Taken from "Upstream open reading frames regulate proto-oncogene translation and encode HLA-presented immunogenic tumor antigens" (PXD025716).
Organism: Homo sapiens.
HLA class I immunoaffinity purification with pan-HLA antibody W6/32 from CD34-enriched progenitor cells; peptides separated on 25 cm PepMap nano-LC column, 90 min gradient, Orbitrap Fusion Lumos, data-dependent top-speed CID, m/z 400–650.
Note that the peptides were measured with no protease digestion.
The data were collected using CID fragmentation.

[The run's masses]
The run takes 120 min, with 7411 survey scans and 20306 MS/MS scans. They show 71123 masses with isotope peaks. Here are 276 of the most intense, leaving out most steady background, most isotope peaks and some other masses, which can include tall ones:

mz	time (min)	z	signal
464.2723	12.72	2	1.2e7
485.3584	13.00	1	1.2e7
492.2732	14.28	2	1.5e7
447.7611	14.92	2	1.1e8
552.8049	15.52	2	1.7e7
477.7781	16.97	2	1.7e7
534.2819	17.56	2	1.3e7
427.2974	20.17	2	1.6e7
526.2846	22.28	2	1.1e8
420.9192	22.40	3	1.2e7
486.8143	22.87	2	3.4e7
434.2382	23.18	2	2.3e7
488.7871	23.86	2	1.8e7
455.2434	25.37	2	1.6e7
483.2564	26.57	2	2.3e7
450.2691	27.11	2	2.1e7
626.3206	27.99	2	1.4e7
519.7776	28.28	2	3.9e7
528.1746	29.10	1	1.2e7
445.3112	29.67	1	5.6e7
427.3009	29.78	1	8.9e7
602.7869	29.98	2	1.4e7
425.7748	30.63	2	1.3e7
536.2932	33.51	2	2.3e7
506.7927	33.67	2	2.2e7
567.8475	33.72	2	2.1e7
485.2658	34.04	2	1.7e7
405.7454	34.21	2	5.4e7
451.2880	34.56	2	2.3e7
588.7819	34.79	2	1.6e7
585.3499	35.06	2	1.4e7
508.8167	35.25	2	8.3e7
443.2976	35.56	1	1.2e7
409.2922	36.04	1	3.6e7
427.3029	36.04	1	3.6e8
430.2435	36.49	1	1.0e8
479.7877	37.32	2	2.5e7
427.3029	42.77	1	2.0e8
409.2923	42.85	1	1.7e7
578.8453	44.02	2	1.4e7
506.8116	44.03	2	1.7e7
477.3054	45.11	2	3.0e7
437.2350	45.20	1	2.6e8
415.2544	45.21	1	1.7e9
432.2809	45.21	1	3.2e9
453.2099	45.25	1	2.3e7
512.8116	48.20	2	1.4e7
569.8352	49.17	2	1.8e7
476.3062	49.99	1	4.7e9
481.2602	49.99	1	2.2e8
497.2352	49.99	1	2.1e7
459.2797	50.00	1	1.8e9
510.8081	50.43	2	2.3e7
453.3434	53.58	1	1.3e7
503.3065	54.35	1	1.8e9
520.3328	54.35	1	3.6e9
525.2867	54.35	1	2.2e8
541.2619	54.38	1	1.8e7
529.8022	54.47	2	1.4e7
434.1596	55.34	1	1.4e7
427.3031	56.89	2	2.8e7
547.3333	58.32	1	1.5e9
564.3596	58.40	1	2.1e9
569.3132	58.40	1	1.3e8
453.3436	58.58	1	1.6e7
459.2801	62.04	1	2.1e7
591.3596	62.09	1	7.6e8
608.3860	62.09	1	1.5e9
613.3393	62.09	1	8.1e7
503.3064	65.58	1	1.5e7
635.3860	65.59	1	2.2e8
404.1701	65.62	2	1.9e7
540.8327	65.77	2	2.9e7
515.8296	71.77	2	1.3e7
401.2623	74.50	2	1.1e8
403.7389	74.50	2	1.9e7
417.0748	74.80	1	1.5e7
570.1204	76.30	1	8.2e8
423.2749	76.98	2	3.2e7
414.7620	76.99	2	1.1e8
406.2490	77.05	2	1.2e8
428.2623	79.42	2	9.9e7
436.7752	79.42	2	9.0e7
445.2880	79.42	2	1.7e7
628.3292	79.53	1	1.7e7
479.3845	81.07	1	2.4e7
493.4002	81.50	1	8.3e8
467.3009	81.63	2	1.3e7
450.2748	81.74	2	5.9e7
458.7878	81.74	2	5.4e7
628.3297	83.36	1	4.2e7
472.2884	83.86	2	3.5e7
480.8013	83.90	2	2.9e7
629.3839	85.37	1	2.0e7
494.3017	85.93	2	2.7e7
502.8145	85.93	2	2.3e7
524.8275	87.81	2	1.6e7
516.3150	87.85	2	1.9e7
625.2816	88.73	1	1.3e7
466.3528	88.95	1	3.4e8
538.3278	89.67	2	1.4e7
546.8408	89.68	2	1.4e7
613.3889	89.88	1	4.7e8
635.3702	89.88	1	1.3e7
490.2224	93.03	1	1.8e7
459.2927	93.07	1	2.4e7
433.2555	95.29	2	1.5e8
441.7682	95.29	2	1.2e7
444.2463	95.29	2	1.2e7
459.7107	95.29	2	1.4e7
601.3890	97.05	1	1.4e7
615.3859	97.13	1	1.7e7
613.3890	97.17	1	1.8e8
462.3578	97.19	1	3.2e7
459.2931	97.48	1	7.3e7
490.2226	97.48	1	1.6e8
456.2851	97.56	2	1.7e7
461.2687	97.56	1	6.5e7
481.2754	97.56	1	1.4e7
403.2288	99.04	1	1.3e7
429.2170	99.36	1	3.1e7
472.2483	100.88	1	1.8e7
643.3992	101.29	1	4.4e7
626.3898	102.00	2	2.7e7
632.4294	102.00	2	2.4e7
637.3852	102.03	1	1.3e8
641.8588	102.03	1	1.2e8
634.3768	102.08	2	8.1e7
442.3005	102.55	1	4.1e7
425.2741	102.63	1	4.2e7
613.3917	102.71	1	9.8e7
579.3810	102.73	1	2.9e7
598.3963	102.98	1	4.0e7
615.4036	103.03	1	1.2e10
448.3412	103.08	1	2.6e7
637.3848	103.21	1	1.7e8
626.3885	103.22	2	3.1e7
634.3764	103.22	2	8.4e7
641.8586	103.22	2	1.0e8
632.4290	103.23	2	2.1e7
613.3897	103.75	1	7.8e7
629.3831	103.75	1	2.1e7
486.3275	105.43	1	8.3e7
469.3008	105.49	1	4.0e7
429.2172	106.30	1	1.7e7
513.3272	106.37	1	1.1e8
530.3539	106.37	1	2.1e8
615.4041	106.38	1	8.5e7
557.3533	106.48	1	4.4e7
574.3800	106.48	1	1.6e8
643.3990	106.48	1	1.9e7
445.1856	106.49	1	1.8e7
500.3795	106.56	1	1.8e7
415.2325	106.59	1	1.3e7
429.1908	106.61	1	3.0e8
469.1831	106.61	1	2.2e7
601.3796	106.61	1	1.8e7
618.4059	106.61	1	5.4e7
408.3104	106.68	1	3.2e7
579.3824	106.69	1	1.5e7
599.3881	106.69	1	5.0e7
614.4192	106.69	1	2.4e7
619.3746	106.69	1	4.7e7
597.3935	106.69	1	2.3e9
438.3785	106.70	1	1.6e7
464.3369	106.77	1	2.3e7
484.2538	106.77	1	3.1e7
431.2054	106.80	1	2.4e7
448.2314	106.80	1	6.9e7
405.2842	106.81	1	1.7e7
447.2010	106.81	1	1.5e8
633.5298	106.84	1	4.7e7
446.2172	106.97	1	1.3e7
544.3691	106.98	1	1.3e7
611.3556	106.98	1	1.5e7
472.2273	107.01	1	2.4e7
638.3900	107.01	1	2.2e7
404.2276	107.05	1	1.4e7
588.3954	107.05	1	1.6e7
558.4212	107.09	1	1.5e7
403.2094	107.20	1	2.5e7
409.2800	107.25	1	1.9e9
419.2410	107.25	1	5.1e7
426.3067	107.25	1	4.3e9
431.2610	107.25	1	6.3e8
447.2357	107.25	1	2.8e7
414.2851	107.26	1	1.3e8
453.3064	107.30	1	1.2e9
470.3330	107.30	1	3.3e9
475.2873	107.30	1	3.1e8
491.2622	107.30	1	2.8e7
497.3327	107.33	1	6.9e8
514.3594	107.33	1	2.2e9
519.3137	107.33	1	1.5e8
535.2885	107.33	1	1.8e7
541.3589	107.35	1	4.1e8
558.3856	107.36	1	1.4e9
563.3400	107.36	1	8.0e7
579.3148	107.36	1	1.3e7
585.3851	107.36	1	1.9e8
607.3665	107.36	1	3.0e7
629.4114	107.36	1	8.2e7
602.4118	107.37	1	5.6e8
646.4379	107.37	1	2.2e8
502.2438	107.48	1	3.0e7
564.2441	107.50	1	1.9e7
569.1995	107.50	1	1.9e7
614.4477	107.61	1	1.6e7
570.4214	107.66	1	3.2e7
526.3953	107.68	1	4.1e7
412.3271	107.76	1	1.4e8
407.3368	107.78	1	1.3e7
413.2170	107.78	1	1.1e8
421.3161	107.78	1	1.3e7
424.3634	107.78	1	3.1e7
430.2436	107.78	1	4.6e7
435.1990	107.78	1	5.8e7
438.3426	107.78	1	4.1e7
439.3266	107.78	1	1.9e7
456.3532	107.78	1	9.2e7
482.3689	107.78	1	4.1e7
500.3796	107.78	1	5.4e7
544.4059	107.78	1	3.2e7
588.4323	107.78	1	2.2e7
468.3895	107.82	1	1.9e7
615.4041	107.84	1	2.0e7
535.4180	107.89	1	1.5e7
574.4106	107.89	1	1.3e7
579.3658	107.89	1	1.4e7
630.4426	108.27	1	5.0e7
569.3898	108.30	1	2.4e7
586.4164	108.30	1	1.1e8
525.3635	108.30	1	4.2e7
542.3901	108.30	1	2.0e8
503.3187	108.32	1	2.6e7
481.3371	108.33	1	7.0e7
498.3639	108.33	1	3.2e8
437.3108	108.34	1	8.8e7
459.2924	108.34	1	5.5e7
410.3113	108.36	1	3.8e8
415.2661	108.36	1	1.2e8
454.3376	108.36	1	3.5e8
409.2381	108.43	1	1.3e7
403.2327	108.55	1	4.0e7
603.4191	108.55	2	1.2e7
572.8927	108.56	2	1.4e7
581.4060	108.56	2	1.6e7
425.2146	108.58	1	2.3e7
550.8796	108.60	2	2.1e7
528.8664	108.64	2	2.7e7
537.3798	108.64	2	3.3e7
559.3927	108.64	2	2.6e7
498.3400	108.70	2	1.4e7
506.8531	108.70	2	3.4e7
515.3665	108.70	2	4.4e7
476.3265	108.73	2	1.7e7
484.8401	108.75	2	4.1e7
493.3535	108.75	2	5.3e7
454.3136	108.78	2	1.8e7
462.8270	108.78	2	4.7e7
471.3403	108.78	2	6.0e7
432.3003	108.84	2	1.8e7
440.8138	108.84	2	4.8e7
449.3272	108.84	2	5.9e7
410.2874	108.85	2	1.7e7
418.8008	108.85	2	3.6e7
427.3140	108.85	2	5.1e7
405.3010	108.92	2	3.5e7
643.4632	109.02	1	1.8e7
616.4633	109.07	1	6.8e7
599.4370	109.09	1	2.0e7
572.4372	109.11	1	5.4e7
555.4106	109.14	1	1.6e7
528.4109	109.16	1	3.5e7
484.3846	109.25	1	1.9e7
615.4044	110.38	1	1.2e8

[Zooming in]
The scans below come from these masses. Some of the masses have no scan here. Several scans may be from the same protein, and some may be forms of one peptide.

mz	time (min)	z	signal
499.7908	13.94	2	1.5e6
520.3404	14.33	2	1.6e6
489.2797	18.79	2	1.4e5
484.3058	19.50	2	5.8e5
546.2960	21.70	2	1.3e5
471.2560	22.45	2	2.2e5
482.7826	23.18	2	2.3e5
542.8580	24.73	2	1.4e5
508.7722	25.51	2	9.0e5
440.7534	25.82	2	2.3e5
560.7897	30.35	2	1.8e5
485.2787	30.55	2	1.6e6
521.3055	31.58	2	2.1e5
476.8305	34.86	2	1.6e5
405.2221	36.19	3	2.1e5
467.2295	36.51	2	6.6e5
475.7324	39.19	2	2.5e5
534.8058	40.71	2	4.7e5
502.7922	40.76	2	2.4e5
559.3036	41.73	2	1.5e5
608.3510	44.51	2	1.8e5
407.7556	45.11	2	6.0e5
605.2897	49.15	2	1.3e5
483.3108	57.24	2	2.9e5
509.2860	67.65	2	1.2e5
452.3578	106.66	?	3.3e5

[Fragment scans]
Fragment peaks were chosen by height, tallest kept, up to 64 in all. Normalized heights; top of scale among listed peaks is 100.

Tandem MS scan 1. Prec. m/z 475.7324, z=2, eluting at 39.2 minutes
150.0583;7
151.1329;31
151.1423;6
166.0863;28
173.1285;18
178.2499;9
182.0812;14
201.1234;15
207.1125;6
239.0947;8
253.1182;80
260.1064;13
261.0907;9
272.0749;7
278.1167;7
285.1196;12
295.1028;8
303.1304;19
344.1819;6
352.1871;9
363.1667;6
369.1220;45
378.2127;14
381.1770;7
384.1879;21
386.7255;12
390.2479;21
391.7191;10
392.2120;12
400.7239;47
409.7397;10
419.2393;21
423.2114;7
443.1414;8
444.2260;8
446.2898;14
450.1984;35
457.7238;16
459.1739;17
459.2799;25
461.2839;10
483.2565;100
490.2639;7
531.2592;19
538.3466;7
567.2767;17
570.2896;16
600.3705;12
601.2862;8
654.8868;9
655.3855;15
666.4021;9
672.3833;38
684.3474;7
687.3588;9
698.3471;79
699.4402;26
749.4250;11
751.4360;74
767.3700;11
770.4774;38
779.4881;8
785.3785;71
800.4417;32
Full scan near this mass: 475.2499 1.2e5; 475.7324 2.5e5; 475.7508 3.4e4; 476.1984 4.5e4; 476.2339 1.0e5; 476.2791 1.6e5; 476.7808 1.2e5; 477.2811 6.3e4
Annotated peaks: y_1 166.0863 | y_2 253.1182 | y_4 381.1770 | y_6 567.2767 | b_4 384.1879 | b_5 483.2565 | b_6 570.2896 | b_8 698.3471 | b_9 785.3785 | y_4-H2O 363.1667 | y_5-H2O 450.1984 | b_9-H2O 767.3700 | SGAS internal 303.1304
Leading candidate: SPAQVSGASF (99%)
Source protein: Tapasin-related protein (TAPBPL, Q9BX59)
Likely also present: LPHAPGVQM, 2+, precursor 475.25. Ions: y_1 150.0583 | y_2 278.1167 | b_4 419.2393 | y_5 531.2592 | b_7 672.3833 | b_8 800.4417

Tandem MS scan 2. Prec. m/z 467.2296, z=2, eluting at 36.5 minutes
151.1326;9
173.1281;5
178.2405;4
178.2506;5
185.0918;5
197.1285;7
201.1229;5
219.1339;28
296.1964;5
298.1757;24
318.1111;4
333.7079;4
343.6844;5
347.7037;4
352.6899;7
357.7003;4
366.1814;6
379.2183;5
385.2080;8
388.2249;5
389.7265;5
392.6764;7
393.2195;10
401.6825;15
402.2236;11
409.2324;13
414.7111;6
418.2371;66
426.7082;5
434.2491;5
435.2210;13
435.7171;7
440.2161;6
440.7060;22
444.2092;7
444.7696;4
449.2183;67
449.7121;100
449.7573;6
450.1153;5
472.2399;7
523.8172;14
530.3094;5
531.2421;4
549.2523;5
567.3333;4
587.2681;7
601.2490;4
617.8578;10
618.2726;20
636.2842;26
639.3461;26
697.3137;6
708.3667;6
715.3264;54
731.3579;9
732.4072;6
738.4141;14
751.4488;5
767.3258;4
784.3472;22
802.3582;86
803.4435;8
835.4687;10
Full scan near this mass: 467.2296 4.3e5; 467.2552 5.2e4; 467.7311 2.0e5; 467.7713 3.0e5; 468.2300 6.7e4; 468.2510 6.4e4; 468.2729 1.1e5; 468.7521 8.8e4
Annotated peaks: y_2 219.1339 | y_5 549.2523 | y_6 636.2842 | b_2 185.0918 | b_3 298.1757 | b_4 385.2080 | b_5 472.2399 | b_6 587.2681 | b_7 715.3264 | b_8 802.3582 | y_2-H2O 201.1229 | y_4-H2O 444.2092 | y_5-H2O 531.2421 | y_6-H2O 618.2726 | y_7-H2O 731.3579 | b_7-H2O 697.3137 | b_8-H2O 784.3472
Leading candidate: SPISSDQSL (99%)
Source protein: Mediator of RNA polymerase II transcription subunit 1 (MED1, Q15648)
Likely also present: VPVPHTTAL, 2+, precursor 467.77. Ions: b_2 197.1285 | b_3 296.1964 | b_5 530.3094 | y_6 639.3461 | b_7 732.4072 | y_7 738.4141 | b_8 803.4435 | y_8 835.4687

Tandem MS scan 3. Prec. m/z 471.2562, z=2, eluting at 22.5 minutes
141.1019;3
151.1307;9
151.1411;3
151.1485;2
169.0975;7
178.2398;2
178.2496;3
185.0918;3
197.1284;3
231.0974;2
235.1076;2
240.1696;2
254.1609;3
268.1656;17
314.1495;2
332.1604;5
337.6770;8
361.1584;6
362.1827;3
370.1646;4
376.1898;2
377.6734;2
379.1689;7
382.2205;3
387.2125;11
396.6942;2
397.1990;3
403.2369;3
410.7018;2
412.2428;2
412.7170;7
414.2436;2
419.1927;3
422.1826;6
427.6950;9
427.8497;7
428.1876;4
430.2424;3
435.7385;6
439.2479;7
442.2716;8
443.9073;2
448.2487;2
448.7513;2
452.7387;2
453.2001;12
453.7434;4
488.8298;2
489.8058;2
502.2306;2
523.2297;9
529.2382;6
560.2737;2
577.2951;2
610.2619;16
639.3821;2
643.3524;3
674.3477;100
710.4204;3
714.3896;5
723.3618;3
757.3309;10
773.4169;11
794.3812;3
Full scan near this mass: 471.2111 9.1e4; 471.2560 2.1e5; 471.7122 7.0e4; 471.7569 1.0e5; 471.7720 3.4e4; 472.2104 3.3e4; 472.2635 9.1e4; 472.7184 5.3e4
Annotated peaks: y_5 577.2951 | y_6 674.3477 | y_6++ 337.6770 | y_7 773.4169 | y_7++ 387.2125 | y_8++ 435.7385 | b_2 169.0975 | b_3 268.1656 | b_8++ 412.7170 | y_5-NH3 560.2737 | a_2 141.1019 | a_3 240.1696 | PS internal 185.0918 | PV internal 197.1284
Leading candidate: APVPSRSEV (99%)
Source protein: Enhancer of polycomb homolog 2 (EPC2, Q52LR7)

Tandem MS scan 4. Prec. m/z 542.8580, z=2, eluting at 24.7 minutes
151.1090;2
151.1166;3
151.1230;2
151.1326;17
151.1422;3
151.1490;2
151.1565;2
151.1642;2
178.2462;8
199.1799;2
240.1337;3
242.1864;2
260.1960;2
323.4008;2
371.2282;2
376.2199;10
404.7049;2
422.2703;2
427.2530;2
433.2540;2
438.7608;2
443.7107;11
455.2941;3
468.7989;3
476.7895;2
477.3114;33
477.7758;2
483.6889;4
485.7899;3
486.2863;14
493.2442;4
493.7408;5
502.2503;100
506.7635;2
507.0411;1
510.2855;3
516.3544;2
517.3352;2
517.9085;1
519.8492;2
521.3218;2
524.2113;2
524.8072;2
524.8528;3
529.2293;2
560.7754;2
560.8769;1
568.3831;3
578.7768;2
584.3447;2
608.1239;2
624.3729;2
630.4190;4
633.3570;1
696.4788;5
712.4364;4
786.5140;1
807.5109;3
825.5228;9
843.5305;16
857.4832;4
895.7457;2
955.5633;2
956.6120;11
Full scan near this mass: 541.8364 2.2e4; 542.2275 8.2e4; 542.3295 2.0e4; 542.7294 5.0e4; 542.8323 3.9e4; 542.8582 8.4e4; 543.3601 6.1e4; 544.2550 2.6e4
Annotated peaks: y_2 260.1960 | y_4 517.3352 | y_5 630.4190 | y_7 786.5140 | y_8 843.5305 | y_8++ 422.2703 | y_9 956.6120 | b_2 242.1864 | b_5 455.2941 | b_6 568.3831 | b_7 696.4788 | b_8 825.5228 | b_9++ 477.3114 | y_3-H2O 371.2282 | b_8-H2O 807.5109 | b_9-NH3++ 468.7989
Leading candidate: KLGGVIKEKL (99%)
Source protein: Nucleolar protein 58 (NOP58, Q9Y2X3)

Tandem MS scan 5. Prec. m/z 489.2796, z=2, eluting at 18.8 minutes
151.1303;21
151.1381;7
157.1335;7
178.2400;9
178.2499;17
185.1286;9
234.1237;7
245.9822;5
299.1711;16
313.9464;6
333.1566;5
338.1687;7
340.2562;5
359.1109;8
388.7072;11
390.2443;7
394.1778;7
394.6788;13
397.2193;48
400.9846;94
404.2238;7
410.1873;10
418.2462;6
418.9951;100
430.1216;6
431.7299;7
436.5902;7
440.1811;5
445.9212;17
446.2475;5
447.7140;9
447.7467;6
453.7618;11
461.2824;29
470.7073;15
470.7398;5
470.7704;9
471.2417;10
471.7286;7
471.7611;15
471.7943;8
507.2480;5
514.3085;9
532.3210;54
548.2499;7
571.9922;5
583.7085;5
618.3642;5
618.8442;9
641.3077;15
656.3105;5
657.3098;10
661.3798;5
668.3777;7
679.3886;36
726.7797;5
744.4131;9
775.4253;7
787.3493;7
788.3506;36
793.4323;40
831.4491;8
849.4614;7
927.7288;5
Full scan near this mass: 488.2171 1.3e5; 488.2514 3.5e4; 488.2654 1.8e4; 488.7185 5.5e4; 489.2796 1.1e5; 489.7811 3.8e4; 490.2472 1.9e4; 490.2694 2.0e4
Annotated peaks: y_3 390.2443 | y_4 461.2824 | y_5 532.3210 | y_6 679.3886 | y_7 793.4323 | y_7++ 397.2193 | y_8++ 453.7618 | b_2 185.1286 | b_3 299.1711 | b_7 744.4131 | b_8 831.4491 | y_5-H2O 514.3085 | y_6-H2O 661.3798 | y_7-H2O 775.4253 | y_7-NH3++ 388.7072 | a_2 157.1335 | NFA internal 333.1566 | FAAR internal 446.2475
Leading candidate: ALNFAARSK (99%)
Source protein: Kinesin-like protein KIF22 (KIF22, Q14807)

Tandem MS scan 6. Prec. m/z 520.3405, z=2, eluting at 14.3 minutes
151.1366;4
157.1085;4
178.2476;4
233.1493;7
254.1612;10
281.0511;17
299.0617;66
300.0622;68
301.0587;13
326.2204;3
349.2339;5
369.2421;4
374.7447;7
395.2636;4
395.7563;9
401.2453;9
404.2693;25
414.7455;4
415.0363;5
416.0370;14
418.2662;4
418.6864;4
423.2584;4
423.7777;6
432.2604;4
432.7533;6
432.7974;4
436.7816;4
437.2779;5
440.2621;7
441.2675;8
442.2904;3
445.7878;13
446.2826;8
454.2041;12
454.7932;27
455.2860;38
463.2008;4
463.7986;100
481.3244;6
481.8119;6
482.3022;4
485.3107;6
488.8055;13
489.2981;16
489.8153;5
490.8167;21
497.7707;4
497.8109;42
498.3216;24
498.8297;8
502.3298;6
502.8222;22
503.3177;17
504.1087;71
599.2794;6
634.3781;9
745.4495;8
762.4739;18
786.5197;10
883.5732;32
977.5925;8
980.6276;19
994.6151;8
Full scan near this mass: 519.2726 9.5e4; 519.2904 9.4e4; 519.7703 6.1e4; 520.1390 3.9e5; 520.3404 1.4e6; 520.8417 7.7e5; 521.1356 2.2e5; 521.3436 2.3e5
Annotated peaks: y_4 418.2662 | y_7 786.5197 | y_8 883.5732 | y_8++ 442.2904 | b_2 254.1612 | b_3-H2O 349.2339
Leading candidate: RPLRVVATK (80%); RPLRGLLKS (10%)
More than one sequence is compatible with the scan.
Source protein: Protein THEMIS2 (THEMIS2, Q5TEJ8), if the peptide is right

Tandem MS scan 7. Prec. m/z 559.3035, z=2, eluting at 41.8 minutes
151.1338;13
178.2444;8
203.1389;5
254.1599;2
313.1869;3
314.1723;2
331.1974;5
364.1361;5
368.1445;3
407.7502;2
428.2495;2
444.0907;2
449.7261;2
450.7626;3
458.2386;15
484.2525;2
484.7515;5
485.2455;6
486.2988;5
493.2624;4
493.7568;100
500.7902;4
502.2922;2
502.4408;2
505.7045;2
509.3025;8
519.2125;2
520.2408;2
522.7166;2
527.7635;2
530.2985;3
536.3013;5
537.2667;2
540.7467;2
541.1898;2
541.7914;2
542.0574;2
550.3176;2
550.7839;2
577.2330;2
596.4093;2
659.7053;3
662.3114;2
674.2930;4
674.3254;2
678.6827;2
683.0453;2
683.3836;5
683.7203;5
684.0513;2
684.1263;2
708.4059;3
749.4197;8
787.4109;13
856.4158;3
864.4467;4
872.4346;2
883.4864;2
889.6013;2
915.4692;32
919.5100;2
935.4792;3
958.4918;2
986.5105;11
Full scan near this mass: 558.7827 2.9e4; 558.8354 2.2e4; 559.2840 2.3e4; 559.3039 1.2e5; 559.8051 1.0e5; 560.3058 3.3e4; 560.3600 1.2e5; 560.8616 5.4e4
Annotated peaks: y_2 203.1389 | y_3 331.1974 | y_7 864.4467 | b_2 254.1599 | b_5 674.3254 | b_6 787.4109 | b_7 915.4692 | b_7++ 458.2386 | b_8 986.5105 | b_8++ 493.7568 | y_3-H2O 313.1869 | y_3-NH3 314.1723 | b_7-NH3++ 449.7261 | b_8-H2O++ 484.7515 | b_8-NH3++ 485.2455
Leading candidate: RPQYEIQAI (99%)
Source protein: Protein THEMIS2 (THEMIS2, Q5TEJ8)

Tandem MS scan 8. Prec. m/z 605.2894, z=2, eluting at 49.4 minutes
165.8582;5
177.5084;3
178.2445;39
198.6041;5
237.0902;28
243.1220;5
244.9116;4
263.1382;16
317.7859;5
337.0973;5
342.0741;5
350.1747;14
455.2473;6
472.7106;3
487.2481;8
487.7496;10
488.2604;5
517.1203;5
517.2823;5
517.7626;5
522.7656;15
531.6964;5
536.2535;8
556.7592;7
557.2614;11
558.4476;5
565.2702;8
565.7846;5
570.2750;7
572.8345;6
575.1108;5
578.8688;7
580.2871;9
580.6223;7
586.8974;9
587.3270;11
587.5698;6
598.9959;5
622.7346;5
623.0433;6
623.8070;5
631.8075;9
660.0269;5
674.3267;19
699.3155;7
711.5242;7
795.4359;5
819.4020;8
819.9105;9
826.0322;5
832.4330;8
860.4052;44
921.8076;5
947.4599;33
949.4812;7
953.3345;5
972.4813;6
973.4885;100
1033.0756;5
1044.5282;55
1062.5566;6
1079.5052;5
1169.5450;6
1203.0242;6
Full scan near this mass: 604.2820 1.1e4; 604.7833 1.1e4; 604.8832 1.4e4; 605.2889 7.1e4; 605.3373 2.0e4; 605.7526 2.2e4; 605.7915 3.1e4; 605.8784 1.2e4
Annotated peaks: y_2 237.0902 | y_3 350.1747 | y_4 536.2535 | y_5 699.3155 | b_6 674.3267 | b_7 860.4052 | b_8 973.4885 | b_8++ 487.2481 | b_9 1044.5282 | b_9++ 522.7656
Leading candidate: APRDAYWIAM[Oxidation] (99%)
Source protein: Translation initiation factor eIF2 assembly protein (CDC123, O75794)

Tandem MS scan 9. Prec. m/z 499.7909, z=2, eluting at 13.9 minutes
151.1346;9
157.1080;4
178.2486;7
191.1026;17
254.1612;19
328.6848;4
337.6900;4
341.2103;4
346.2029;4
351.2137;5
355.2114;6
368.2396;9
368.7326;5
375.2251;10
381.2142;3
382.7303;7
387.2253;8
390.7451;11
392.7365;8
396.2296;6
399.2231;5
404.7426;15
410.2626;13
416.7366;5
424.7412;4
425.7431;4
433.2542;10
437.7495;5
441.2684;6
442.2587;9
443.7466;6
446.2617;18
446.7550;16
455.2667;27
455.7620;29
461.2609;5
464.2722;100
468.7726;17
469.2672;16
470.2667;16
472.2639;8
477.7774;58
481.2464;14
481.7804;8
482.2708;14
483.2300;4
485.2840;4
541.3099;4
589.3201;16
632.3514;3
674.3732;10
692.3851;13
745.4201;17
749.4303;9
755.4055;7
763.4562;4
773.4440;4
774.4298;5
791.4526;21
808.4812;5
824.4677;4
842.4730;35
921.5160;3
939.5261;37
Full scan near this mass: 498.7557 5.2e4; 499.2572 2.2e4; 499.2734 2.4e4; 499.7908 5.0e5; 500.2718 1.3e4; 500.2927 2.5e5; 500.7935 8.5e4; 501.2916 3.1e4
Annotated peaks: y_2 191.1026 | y_6 589.3201 | y_7 745.4201 | y_8 842.4730 | b_2 254.1612 | b_3 410.2626 | b_6++ 355.2114 | b_7 808.4812 | b_7++ 404.7426 | b_8++ 455.2667 | y_8-H2O 824.4677 | b_6-NH3 692.3851 | b_6-H2O++ 346.2029 | b_7-NH3 791.4526 | b_7-NH3++ 396.2296 | b_8-H2O++ 446.2617 | b_8-NH3++ 446.7550 | PRP internal 351.2137 | PTTV internal 399.2231
Leading candidate: RPRPTTVTA (95%)
Source protein: Calcium/calmodulin-dependent protein kinase type 1D (CAMK1D, Q8IU85)

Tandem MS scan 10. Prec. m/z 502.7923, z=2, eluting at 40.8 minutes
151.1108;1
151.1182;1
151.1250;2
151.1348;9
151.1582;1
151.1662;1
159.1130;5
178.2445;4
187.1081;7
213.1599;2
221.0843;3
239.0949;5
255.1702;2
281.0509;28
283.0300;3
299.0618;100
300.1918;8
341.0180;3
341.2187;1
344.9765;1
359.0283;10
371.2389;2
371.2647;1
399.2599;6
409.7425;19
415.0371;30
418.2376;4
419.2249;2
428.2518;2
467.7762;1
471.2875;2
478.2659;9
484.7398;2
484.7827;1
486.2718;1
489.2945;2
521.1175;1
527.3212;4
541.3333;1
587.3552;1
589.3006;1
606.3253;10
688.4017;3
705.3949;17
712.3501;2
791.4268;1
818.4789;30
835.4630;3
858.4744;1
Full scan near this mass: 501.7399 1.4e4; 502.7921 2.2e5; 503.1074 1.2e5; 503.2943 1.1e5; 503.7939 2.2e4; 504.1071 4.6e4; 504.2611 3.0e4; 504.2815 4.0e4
Annotated peaks: y_4 478.2659 | y_5 606.3253 | y_6 705.3949 | y_7 818.4789 | y_7++ 409.7425 | b_2 187.1081 | b_3 300.1918 | b_4 399.2599 | b_5 527.3212 | b_8 858.4744 | y_5-NH3 589.3006 | a_2 159.1130 | a_4 371.2647 | IVQ internal 341.2187
Leading candidate: SVIVQPFSK (99%)
Source protein: Zinc finger protein 280D (ZNF280D, Q6N043)
Likely also present: AVFGVIGSQK, 2+, precursor 503.29. Ions: y_4 419.2249 | b_6 587.3552 | y_7 688.4017 | y_8 835.4630

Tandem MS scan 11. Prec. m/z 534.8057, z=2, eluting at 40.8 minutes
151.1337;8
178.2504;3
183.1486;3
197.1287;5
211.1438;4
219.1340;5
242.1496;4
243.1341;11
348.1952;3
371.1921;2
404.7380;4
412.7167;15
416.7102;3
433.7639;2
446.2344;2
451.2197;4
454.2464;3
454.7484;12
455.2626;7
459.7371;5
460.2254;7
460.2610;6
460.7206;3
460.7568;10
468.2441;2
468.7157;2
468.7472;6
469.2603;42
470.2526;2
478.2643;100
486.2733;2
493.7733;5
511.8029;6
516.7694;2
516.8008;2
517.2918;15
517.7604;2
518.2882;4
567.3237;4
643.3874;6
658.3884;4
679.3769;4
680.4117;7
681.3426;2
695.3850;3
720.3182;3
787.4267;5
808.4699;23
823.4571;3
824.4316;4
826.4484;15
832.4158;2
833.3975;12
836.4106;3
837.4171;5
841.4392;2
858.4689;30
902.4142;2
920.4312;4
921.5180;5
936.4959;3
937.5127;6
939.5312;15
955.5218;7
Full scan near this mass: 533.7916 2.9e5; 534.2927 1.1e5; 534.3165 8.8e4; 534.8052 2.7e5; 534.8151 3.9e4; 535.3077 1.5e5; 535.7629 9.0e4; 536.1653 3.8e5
Annotated peaks: y_5 658.3884 | y_6 787.4267 | y_7 858.4689 | y_8 955.5218 | y_8++ 478.2643 | b_2 211.1438 | b_5 567.3237 | b_6 680.4117 | b_7 808.4699 | b_7++ 404.7380 | b_8 937.5127 | b_8++ 469.2603 | y_2-H2O 243.1341 | y_3-H2O 371.1921 | y_7-NH3 841.4392 | a_2 183.1486 | IQ internal 242.1496 | PAERIQ internal 695.3850
Leading candidate: LPAERIQEI (99%)
Source protein: Glycylpeptide N-tetradecanoyltransferase 1 (NMT1, P30419)

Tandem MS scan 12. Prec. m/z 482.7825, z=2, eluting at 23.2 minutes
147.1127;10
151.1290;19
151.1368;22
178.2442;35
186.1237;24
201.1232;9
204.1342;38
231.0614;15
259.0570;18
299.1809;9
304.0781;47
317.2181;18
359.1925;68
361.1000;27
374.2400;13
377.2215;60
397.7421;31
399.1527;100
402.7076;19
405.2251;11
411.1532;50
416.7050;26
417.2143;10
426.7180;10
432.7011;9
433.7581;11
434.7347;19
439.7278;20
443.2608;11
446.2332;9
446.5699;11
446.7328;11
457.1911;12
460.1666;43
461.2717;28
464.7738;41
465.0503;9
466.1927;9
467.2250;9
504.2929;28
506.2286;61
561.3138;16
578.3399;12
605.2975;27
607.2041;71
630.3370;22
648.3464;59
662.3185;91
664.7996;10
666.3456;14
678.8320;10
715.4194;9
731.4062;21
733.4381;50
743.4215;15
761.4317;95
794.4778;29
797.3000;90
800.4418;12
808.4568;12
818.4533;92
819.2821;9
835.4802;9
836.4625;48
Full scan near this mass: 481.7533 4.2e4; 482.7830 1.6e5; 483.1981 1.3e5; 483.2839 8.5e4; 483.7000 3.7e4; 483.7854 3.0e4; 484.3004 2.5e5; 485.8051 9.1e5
Annotated peaks: y_1 147.1127 | y_2 204.1342 | y_3 317.2181 | y_5 461.2717 | y_8 808.4568 | b_3 405.2251 | b_4 504.2929 | b_5 561.3138 | b_6 648.3464 | b_7 761.4317 | b_8 818.4533 | y_2-H2O 186.1237 | y_5-H2O 443.2608 | b_6-H2O 630.3370 | b_7-H2O 743.4215 | b_8-H2O 800.4418 | a_7 733.4381
Leading candidate: RTFVGSLGK (99%)
Source protein: Zinc finger protein 770 (ZNF770, Q6IQ21)

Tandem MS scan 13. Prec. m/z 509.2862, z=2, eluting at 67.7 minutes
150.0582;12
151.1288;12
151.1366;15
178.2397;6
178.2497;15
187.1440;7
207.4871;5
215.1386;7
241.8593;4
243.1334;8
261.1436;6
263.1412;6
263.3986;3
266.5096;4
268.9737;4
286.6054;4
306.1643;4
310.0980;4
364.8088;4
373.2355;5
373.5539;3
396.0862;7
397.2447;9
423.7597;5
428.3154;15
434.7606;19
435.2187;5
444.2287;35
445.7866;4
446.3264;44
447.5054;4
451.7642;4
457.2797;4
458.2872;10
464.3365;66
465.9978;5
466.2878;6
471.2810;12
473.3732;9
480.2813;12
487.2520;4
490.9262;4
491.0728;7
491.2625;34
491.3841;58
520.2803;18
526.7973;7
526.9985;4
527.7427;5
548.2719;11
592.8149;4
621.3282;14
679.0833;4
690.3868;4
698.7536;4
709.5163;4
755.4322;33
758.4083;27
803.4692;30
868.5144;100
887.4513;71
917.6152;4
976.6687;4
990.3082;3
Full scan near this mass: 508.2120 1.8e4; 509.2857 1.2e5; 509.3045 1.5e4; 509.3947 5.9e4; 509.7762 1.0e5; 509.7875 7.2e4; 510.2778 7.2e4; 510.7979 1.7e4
Annotated peaks: y_1 150.0582 | y_2 263.1412 | y_5 520.2803 | y_6 621.3282 | b_4 397.2447 | b_8 755.4322 | b_9 868.5144 | b_5-H2O 480.2813
Leading candidate: SPIVTSGLIM (90%)
Source protein: Protein transport protein Sec61 subunit alpha isoform 2 (SEC61A2, Q9H9S3) (or a close relative)

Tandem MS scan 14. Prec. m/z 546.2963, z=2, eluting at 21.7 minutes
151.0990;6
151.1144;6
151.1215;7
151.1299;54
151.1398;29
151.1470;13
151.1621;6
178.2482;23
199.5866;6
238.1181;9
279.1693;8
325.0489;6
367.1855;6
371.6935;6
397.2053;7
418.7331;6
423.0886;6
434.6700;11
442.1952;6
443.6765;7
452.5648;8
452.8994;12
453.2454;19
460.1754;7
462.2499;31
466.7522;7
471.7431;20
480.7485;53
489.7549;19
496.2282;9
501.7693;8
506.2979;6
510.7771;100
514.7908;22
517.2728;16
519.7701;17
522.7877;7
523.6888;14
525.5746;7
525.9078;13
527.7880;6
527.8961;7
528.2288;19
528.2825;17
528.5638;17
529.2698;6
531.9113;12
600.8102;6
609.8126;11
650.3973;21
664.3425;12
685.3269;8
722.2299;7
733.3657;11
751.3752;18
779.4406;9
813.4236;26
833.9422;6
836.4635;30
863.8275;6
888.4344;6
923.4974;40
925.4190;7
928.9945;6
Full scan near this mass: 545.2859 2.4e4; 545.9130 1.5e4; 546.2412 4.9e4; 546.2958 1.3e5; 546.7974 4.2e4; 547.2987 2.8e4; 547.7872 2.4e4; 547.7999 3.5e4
Annotated peaks: y_2 279.1693 | y_5 650.3973 | y_6 779.4406 | y_7 836.4635 | y_7++ 418.7331 | y_8 923.4974 | y_8++ 462.2499 | y_9++ 510.7771 | b_5 442.1952 | b_7 685.3269 | b_8 813.4236 | b_9++ 480.7485 | y_8-H2O++ 453.2454 | y_9-H2O++ 501.7693 | b_3-H2O 238.1181 | b_9-H2O++ 471.7431
Leading candidate: APSGESRKFL (99%)
Source protein: Eukaryotic translation initiation factor 3 subunit C-like protein (EIF3CL, B5ME19) (or a close relative)

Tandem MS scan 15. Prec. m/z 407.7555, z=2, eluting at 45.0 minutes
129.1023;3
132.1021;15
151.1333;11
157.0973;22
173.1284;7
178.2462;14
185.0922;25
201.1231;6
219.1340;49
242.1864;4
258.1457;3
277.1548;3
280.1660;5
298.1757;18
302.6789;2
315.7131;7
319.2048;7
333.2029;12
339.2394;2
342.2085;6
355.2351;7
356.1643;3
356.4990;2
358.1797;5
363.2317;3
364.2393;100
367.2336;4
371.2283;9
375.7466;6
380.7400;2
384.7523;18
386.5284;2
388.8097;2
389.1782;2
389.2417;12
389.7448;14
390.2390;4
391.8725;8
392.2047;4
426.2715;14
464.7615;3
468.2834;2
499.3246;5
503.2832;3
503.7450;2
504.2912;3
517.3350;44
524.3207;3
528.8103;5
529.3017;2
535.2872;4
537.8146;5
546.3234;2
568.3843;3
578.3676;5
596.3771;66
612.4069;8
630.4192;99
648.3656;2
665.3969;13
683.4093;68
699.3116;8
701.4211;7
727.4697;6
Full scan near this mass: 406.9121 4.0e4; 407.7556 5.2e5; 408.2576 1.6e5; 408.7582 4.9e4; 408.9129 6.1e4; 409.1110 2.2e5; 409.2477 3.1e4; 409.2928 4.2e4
Annotated peaks: y_1 132.1021 | y_2 219.1340 | y_4 389.2417 | y_5 517.3350 | y_6 630.4192 | y_6++ 315.7131 | y_7 727.4697 | y_7++ 364.2393 | b_2 185.0922 | b_3 298.1757 | b_4 426.2715 | b_6 596.3771 | b_7 683.4093 | b_7++ 342.2085 | y_2-H2O 201.1231 | y_4-H2O 371.2283 | y_5-H2O 499.3246 | y_6-H2O 612.4069 | y_7-H2O++ 355.2351 | b_3-H2O 280.1660 | b_6-H2O 578.3676 | b_7-H2O 665.3969 | b_7-H2O++ 333.2029 | a_2 157.0973 | a_6 568.3843 | LK internal 242.1864 | GLS internal 258.1457 | PLK internal 339.2394
Leading candidate: SPLKGLSL (99%)
Source protein: Ribonucleoside-diphosphate reductase subunit M2 (RRM2, P31350)

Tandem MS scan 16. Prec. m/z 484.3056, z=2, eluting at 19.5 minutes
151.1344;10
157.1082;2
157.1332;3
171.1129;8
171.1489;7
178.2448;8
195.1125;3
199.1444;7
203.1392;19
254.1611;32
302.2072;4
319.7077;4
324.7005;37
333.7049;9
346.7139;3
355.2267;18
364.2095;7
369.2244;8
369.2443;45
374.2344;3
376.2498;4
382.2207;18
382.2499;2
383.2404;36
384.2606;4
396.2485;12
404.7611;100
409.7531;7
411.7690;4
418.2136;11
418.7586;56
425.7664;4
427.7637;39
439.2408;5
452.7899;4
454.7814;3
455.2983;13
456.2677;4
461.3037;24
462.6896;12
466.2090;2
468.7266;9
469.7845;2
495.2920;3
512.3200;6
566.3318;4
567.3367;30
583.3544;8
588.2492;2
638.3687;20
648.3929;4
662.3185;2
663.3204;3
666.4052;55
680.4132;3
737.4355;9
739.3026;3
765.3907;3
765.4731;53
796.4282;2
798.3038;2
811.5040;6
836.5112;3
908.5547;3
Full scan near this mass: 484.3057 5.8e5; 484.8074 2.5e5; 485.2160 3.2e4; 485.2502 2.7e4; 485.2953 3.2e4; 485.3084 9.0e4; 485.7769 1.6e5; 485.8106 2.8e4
Annotated peaks: y_2 203.1392 | y_3 302.2072 | y_8 811.5040 | b_2 254.1611 | b_3 382.2207 | b_4 439.2408 | b_5 567.3367 | b_6 666.4052 | b_6++ 333.7049 | b_7 765.4731 | b_7++ 383.2404 | b_8 836.5112 | b_8++ 418.7586 | b_3-H2O 364.2095 | b_6-H2O 648.3929 | b_6-H2O++ 324.7005 | b_7-H2O++ 374.2344 | b_8-H2O++ 409.7531 | VA internal 171.1129 | VV-CO internal 171.1489 | VV internal 199.1444 | GKVV internal 384.2606
Leading candidate: RPQGKVVAL (99%)
Source protein: Zinc finger protein 770 (ZNF770, Q6IQ21)

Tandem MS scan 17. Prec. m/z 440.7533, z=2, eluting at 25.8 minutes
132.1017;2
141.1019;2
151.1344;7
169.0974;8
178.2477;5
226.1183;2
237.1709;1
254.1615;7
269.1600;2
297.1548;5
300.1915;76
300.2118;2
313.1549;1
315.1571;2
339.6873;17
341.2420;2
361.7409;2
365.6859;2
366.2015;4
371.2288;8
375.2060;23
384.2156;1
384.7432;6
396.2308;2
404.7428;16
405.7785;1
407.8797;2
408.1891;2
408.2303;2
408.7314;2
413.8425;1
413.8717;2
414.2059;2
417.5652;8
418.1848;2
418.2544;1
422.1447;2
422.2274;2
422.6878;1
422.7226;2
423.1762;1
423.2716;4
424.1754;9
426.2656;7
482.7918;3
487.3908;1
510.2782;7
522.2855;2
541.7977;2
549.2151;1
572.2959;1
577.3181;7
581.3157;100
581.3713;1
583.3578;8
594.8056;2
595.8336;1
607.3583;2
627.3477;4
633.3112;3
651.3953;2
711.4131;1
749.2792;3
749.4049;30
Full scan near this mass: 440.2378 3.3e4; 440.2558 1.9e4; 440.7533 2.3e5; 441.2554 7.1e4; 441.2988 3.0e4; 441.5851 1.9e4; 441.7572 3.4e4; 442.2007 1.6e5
Annotated peaks: y_1 132.1017 | y_3 300.1915 | y_4 371.2288 | y_7 627.3477 | b_2 254.1615 | b_5 510.2782 | b_6 581.3157 | b_7++ 339.6873 | b_8 749.4049 | b_8++ 375.2060 | b_8-H2O++ 366.2015 | AP-CO internal 141.1019 | AP internal 169.0974
Leading candidate: RPNAAAPAL (98%)
Source protein: Rho GTPase-activating protein 27 (ARHGAP27, Q6ZUM4)

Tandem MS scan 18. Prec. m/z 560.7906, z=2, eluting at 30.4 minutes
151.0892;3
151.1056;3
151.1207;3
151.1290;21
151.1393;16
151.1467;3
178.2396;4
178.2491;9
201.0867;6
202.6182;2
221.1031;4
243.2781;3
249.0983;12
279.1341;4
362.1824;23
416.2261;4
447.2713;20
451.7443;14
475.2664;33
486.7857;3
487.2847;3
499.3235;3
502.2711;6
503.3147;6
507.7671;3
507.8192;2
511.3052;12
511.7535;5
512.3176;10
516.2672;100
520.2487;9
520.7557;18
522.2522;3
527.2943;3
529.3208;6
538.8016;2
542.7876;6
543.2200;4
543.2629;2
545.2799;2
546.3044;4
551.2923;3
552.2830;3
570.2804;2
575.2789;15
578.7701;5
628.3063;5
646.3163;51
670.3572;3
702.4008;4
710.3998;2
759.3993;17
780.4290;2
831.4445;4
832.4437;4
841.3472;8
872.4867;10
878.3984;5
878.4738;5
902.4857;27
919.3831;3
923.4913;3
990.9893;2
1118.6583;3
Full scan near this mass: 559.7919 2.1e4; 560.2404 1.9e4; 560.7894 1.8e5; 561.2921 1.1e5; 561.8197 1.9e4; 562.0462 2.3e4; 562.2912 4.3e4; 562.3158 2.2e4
Annotated peaks: y_5 575.2789 | y_6 646.3163 | y_7 759.3993 | y_8 872.4867 | b_2 249.0983 | b_3 362.1824 | b_4 475.2664 | b_5 546.3044 | b_6 702.4008 | b_7 831.4445 | b_7++ 416.2261 | b_8 902.4857 | b_8++ 451.7443 | b_9++ 516.2672 | y_2-H2O 201.0867 | y_5-H2O++ 279.1341 | y_6-H2O 628.3063 | a_2 221.1031 | a_4 447.2713 | precursor-NH3++ 552.2830 | b_7 iso1 832.4437
Leading candidate: [Gln->pyro-Glu]-QHLIAREAEA (99%)
Source protein: Pyruvate kinase PKM (PKM, P14618)

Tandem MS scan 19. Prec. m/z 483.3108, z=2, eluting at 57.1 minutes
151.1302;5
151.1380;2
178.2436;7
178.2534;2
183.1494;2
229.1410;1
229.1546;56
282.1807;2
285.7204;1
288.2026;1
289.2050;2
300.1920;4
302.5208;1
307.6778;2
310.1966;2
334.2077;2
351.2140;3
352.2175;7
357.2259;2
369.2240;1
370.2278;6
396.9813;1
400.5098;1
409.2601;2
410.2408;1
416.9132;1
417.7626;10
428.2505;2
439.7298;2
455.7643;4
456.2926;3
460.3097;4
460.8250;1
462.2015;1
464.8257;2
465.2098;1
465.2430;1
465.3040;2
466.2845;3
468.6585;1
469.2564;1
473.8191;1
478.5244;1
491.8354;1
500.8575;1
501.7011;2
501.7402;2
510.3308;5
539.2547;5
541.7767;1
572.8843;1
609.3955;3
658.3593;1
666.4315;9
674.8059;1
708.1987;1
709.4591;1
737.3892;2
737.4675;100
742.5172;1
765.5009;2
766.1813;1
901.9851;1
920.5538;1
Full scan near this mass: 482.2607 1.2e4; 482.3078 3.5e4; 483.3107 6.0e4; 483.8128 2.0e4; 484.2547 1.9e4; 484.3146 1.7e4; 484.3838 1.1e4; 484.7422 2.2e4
Annotated peaks: y_2 229.1546 | y_3 300.1920 | y_5 510.3308 | y_6 609.3955 | y_7 765.5009 | b_3 357.2259 | b_4 456.2926 | b_6 666.4315 | b_7 737.4675 | b_8++ 417.7626 | y_3-H2O 282.1807
Leading candidate: SLRVPLAPI (99%)
Source protein: Ribonucleoside-diphosphate reductase subunit M2 (RRM2, P31350)

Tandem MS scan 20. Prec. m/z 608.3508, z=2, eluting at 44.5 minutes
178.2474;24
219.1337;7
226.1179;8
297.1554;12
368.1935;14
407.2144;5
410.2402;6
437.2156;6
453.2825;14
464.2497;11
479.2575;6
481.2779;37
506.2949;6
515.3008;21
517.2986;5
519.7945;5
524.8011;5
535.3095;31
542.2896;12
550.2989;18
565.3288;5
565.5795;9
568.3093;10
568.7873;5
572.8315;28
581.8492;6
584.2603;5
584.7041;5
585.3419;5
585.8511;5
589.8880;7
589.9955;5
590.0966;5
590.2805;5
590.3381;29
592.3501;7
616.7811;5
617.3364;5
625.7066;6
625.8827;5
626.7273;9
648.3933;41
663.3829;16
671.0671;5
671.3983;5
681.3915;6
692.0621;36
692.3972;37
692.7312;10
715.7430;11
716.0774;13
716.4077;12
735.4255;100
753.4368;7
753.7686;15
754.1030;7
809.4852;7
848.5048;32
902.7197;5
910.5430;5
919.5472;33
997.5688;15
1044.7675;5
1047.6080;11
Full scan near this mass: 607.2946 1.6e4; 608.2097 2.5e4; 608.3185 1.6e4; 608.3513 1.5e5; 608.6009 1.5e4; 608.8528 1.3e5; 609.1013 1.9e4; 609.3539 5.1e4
Annotated peaks: y_2 219.1337 | y_4 407.2144 | y_5 535.3095 | y_6 648.3933 | y_7 735.4255 | y_8 848.5048 | y_9 919.5472 | y_10 1047.6080 | y_11++ 572.8315 | b_3 297.1554 | b_4 368.1935 | b_5 481.2779 | b_6 568.3093 | b_7 681.3915 | b_8 809.4852 | b_9 910.5430 | b_10 997.5688 | y_5-H2O 517.2986 | y_10-H2O++ 515.3008 | b_5-NH3 464.2497 | b_6-H2O 550.2989 | b_7-H2O 663.3829 | a_5 453.2825 | PQ internal 226.1179 | PQAL internal 410.2402
Leading candidate: APQALSIKTSSL (99%)
Source protein: Protein-tyrosine kinase 2-beta (PTK2B, Q14289)

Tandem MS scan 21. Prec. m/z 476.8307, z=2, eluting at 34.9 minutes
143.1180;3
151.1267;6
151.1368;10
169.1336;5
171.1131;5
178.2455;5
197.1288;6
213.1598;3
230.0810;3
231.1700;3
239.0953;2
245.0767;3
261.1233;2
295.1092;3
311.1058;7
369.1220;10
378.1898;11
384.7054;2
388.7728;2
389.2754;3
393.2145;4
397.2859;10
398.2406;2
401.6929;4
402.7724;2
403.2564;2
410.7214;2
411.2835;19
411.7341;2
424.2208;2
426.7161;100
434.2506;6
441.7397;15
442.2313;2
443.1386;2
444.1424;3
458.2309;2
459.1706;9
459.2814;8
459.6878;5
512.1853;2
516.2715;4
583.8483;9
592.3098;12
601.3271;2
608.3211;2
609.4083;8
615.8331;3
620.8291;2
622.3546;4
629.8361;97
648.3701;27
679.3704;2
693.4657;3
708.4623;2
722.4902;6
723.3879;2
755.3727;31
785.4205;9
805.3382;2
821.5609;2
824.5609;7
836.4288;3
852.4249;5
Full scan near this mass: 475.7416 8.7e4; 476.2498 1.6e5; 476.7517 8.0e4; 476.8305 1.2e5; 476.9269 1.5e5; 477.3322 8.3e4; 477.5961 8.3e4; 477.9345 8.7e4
Annotated peaks: y_2 231.1700 | y_8 824.5609 | b_7 722.4902 | b_8 821.5609 | b_8++ 411.2835 | y_2-H2O 213.1598 | b_8-NH3++ 402.7724
Leading candidate: KGKPLVVVI (40%); KPGKVVLVL (20%)
More than one sequence is compatible with the scan.

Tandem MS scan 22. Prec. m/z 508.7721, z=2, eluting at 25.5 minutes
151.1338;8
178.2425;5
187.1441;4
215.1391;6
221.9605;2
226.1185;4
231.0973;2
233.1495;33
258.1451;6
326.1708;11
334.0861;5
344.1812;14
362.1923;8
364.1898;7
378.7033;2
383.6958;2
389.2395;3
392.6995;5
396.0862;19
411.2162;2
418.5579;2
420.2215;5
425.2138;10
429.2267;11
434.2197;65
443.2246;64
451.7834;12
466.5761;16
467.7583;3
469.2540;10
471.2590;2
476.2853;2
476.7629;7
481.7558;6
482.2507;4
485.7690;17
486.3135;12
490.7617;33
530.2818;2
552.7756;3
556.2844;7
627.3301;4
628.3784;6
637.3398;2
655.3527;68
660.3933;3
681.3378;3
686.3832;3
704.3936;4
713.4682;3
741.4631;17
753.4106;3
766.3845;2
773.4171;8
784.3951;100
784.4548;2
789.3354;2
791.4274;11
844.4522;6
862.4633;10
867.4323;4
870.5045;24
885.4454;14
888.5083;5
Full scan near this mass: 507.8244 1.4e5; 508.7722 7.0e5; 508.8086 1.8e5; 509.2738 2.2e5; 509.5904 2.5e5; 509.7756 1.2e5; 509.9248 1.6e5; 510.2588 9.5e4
Annotated peaks: y_2 233.1495 | y_3 362.1923 | y_6 704.3936 | y_7 791.4274 | y_8 862.4633 | b_3 226.1185 | b_5 469.2540 | b_6 556.2844 | b_7 655.3527 | b_8 784.3951 | b_8++ 392.6995 | b_9 885.4454 | b_9++ 443.2246 | y_2-H2O 215.1391 | y_3-H2O 344.1812 | y_5-H2O 530.2818 | y_6-H2O 686.3832 | y_7-H2O 773.4171 | y_8-H2O 844.4522 | y_9-H2O++ 471.2590 | b_7-H2O 637.3398 | b_8-H2O 766.3845 | b_8-H2O++ 383.6958 | b_9-H2O 867.4323 | b_9-H2O++ 434.2197 | ET internal 231.0973
Leading candidate: GPASRSVETL (99%)
Source protein: Pyruvate kinase PKM (PKM, P14618)

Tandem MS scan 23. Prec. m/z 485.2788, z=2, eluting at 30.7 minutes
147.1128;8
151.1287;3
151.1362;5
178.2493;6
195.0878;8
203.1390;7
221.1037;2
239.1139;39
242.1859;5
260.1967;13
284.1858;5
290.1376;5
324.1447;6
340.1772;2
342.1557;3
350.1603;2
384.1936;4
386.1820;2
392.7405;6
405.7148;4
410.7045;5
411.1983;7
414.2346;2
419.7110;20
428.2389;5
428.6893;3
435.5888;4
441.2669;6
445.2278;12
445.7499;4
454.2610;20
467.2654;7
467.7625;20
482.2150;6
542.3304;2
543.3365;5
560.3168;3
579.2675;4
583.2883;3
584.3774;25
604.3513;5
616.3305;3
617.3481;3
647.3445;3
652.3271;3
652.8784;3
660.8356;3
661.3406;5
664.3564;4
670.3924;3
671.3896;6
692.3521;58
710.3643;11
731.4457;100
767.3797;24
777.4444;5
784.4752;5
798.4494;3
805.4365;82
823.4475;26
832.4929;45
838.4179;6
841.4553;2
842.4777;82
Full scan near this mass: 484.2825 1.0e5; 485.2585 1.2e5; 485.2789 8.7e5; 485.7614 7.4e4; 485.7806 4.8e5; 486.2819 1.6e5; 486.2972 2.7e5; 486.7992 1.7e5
Annotated peaks: y_1 147.1128 | y_2 260.1967 | y_6 584.3774 | y_7 731.4457 | y_8 832.4929 | b_2 239.1139 | b_3 386.1820 | b_7 710.3643 | b_8 823.4475 | y_2-H2O 242.1859 | b_2-H2O 221.1037 | b_5-H2O 482.2150 | b_6-H2O 579.2675 | b_6-H2O++ 290.1376 | b_7-H2O 692.3521 | b_8-H2O 805.4365
Leading candidate: HTFGGPLLK (99%)
Source protein: Zinc finger protein 385A (ZNF385A, Q96PM9)

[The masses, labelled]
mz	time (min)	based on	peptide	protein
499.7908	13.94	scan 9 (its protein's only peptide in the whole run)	RPRPTTVTA	CAMK1D (rests on one peptide)
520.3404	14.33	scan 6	RPLRVVATK (uncertain)	THEMIS2, if the peptide is right
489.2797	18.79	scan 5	ALNFAARSK	KIF22
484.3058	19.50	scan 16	RPQGKVVAL	ZNF770
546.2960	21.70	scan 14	APSGESRKFL	EIF3CL (or a close relative)
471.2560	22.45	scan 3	APVPSRSEV	EPC2
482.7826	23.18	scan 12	RTFVGSLGK	ZNF770
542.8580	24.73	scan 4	KLGGVIKEKL	NOP58
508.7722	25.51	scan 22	GPASRSVETL	PKM
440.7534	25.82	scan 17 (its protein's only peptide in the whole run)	RPNAAAPAL	ARHGAP27 (rests on one peptide)
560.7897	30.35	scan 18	[Gln->pyro-Glu]-QHLIAREAEA	PKM
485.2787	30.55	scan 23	HTFGGPLLK	ZNF385A
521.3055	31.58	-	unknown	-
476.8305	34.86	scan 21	KGKPLVVVI (only a guess)	-
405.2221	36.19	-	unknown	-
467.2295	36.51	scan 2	SPISSDQSL	MED1
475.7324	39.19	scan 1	SPAQVSGASF	TAPBPL
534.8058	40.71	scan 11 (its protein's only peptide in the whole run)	LPAERIQEI	NMT1 (rests on one peptide)
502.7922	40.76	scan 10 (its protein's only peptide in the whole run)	SVIVQPFSK	ZNF280D (rests on one peptide)
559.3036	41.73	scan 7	RPQYEIQAI	THEMIS2
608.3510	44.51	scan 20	APQALSIKTSSL	PTK2B
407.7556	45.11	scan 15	SPLKGLSL	RRM2
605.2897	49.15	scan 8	APRDAYWIAM[Oxidation]	CDC123
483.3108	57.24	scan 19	SLRVPLAPI	RRM2
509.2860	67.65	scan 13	SPIVTSGLIM	SEC61A2 (or a close relative)
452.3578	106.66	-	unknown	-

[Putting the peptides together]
- Scans 12 and 16: 2 peptides of Zinc finger protein 770 (ZNF770, Q6IQ21). These scans cover residues 383-391 and 679-687 of its 691 residues.
- Scans 15 and 19: 2 peptides of Ribonucleoside-diphosphate reductase subunit M2 (RRM2, P31350). These scans cover residues 3-11 and 20-27 of its 389 residues.
- Scans 18 and 22: 2 peptides of Pyruvate kinase PKM (PKM, P14618). These scans cover residues 52-61 and 378-387 of its 531 residues.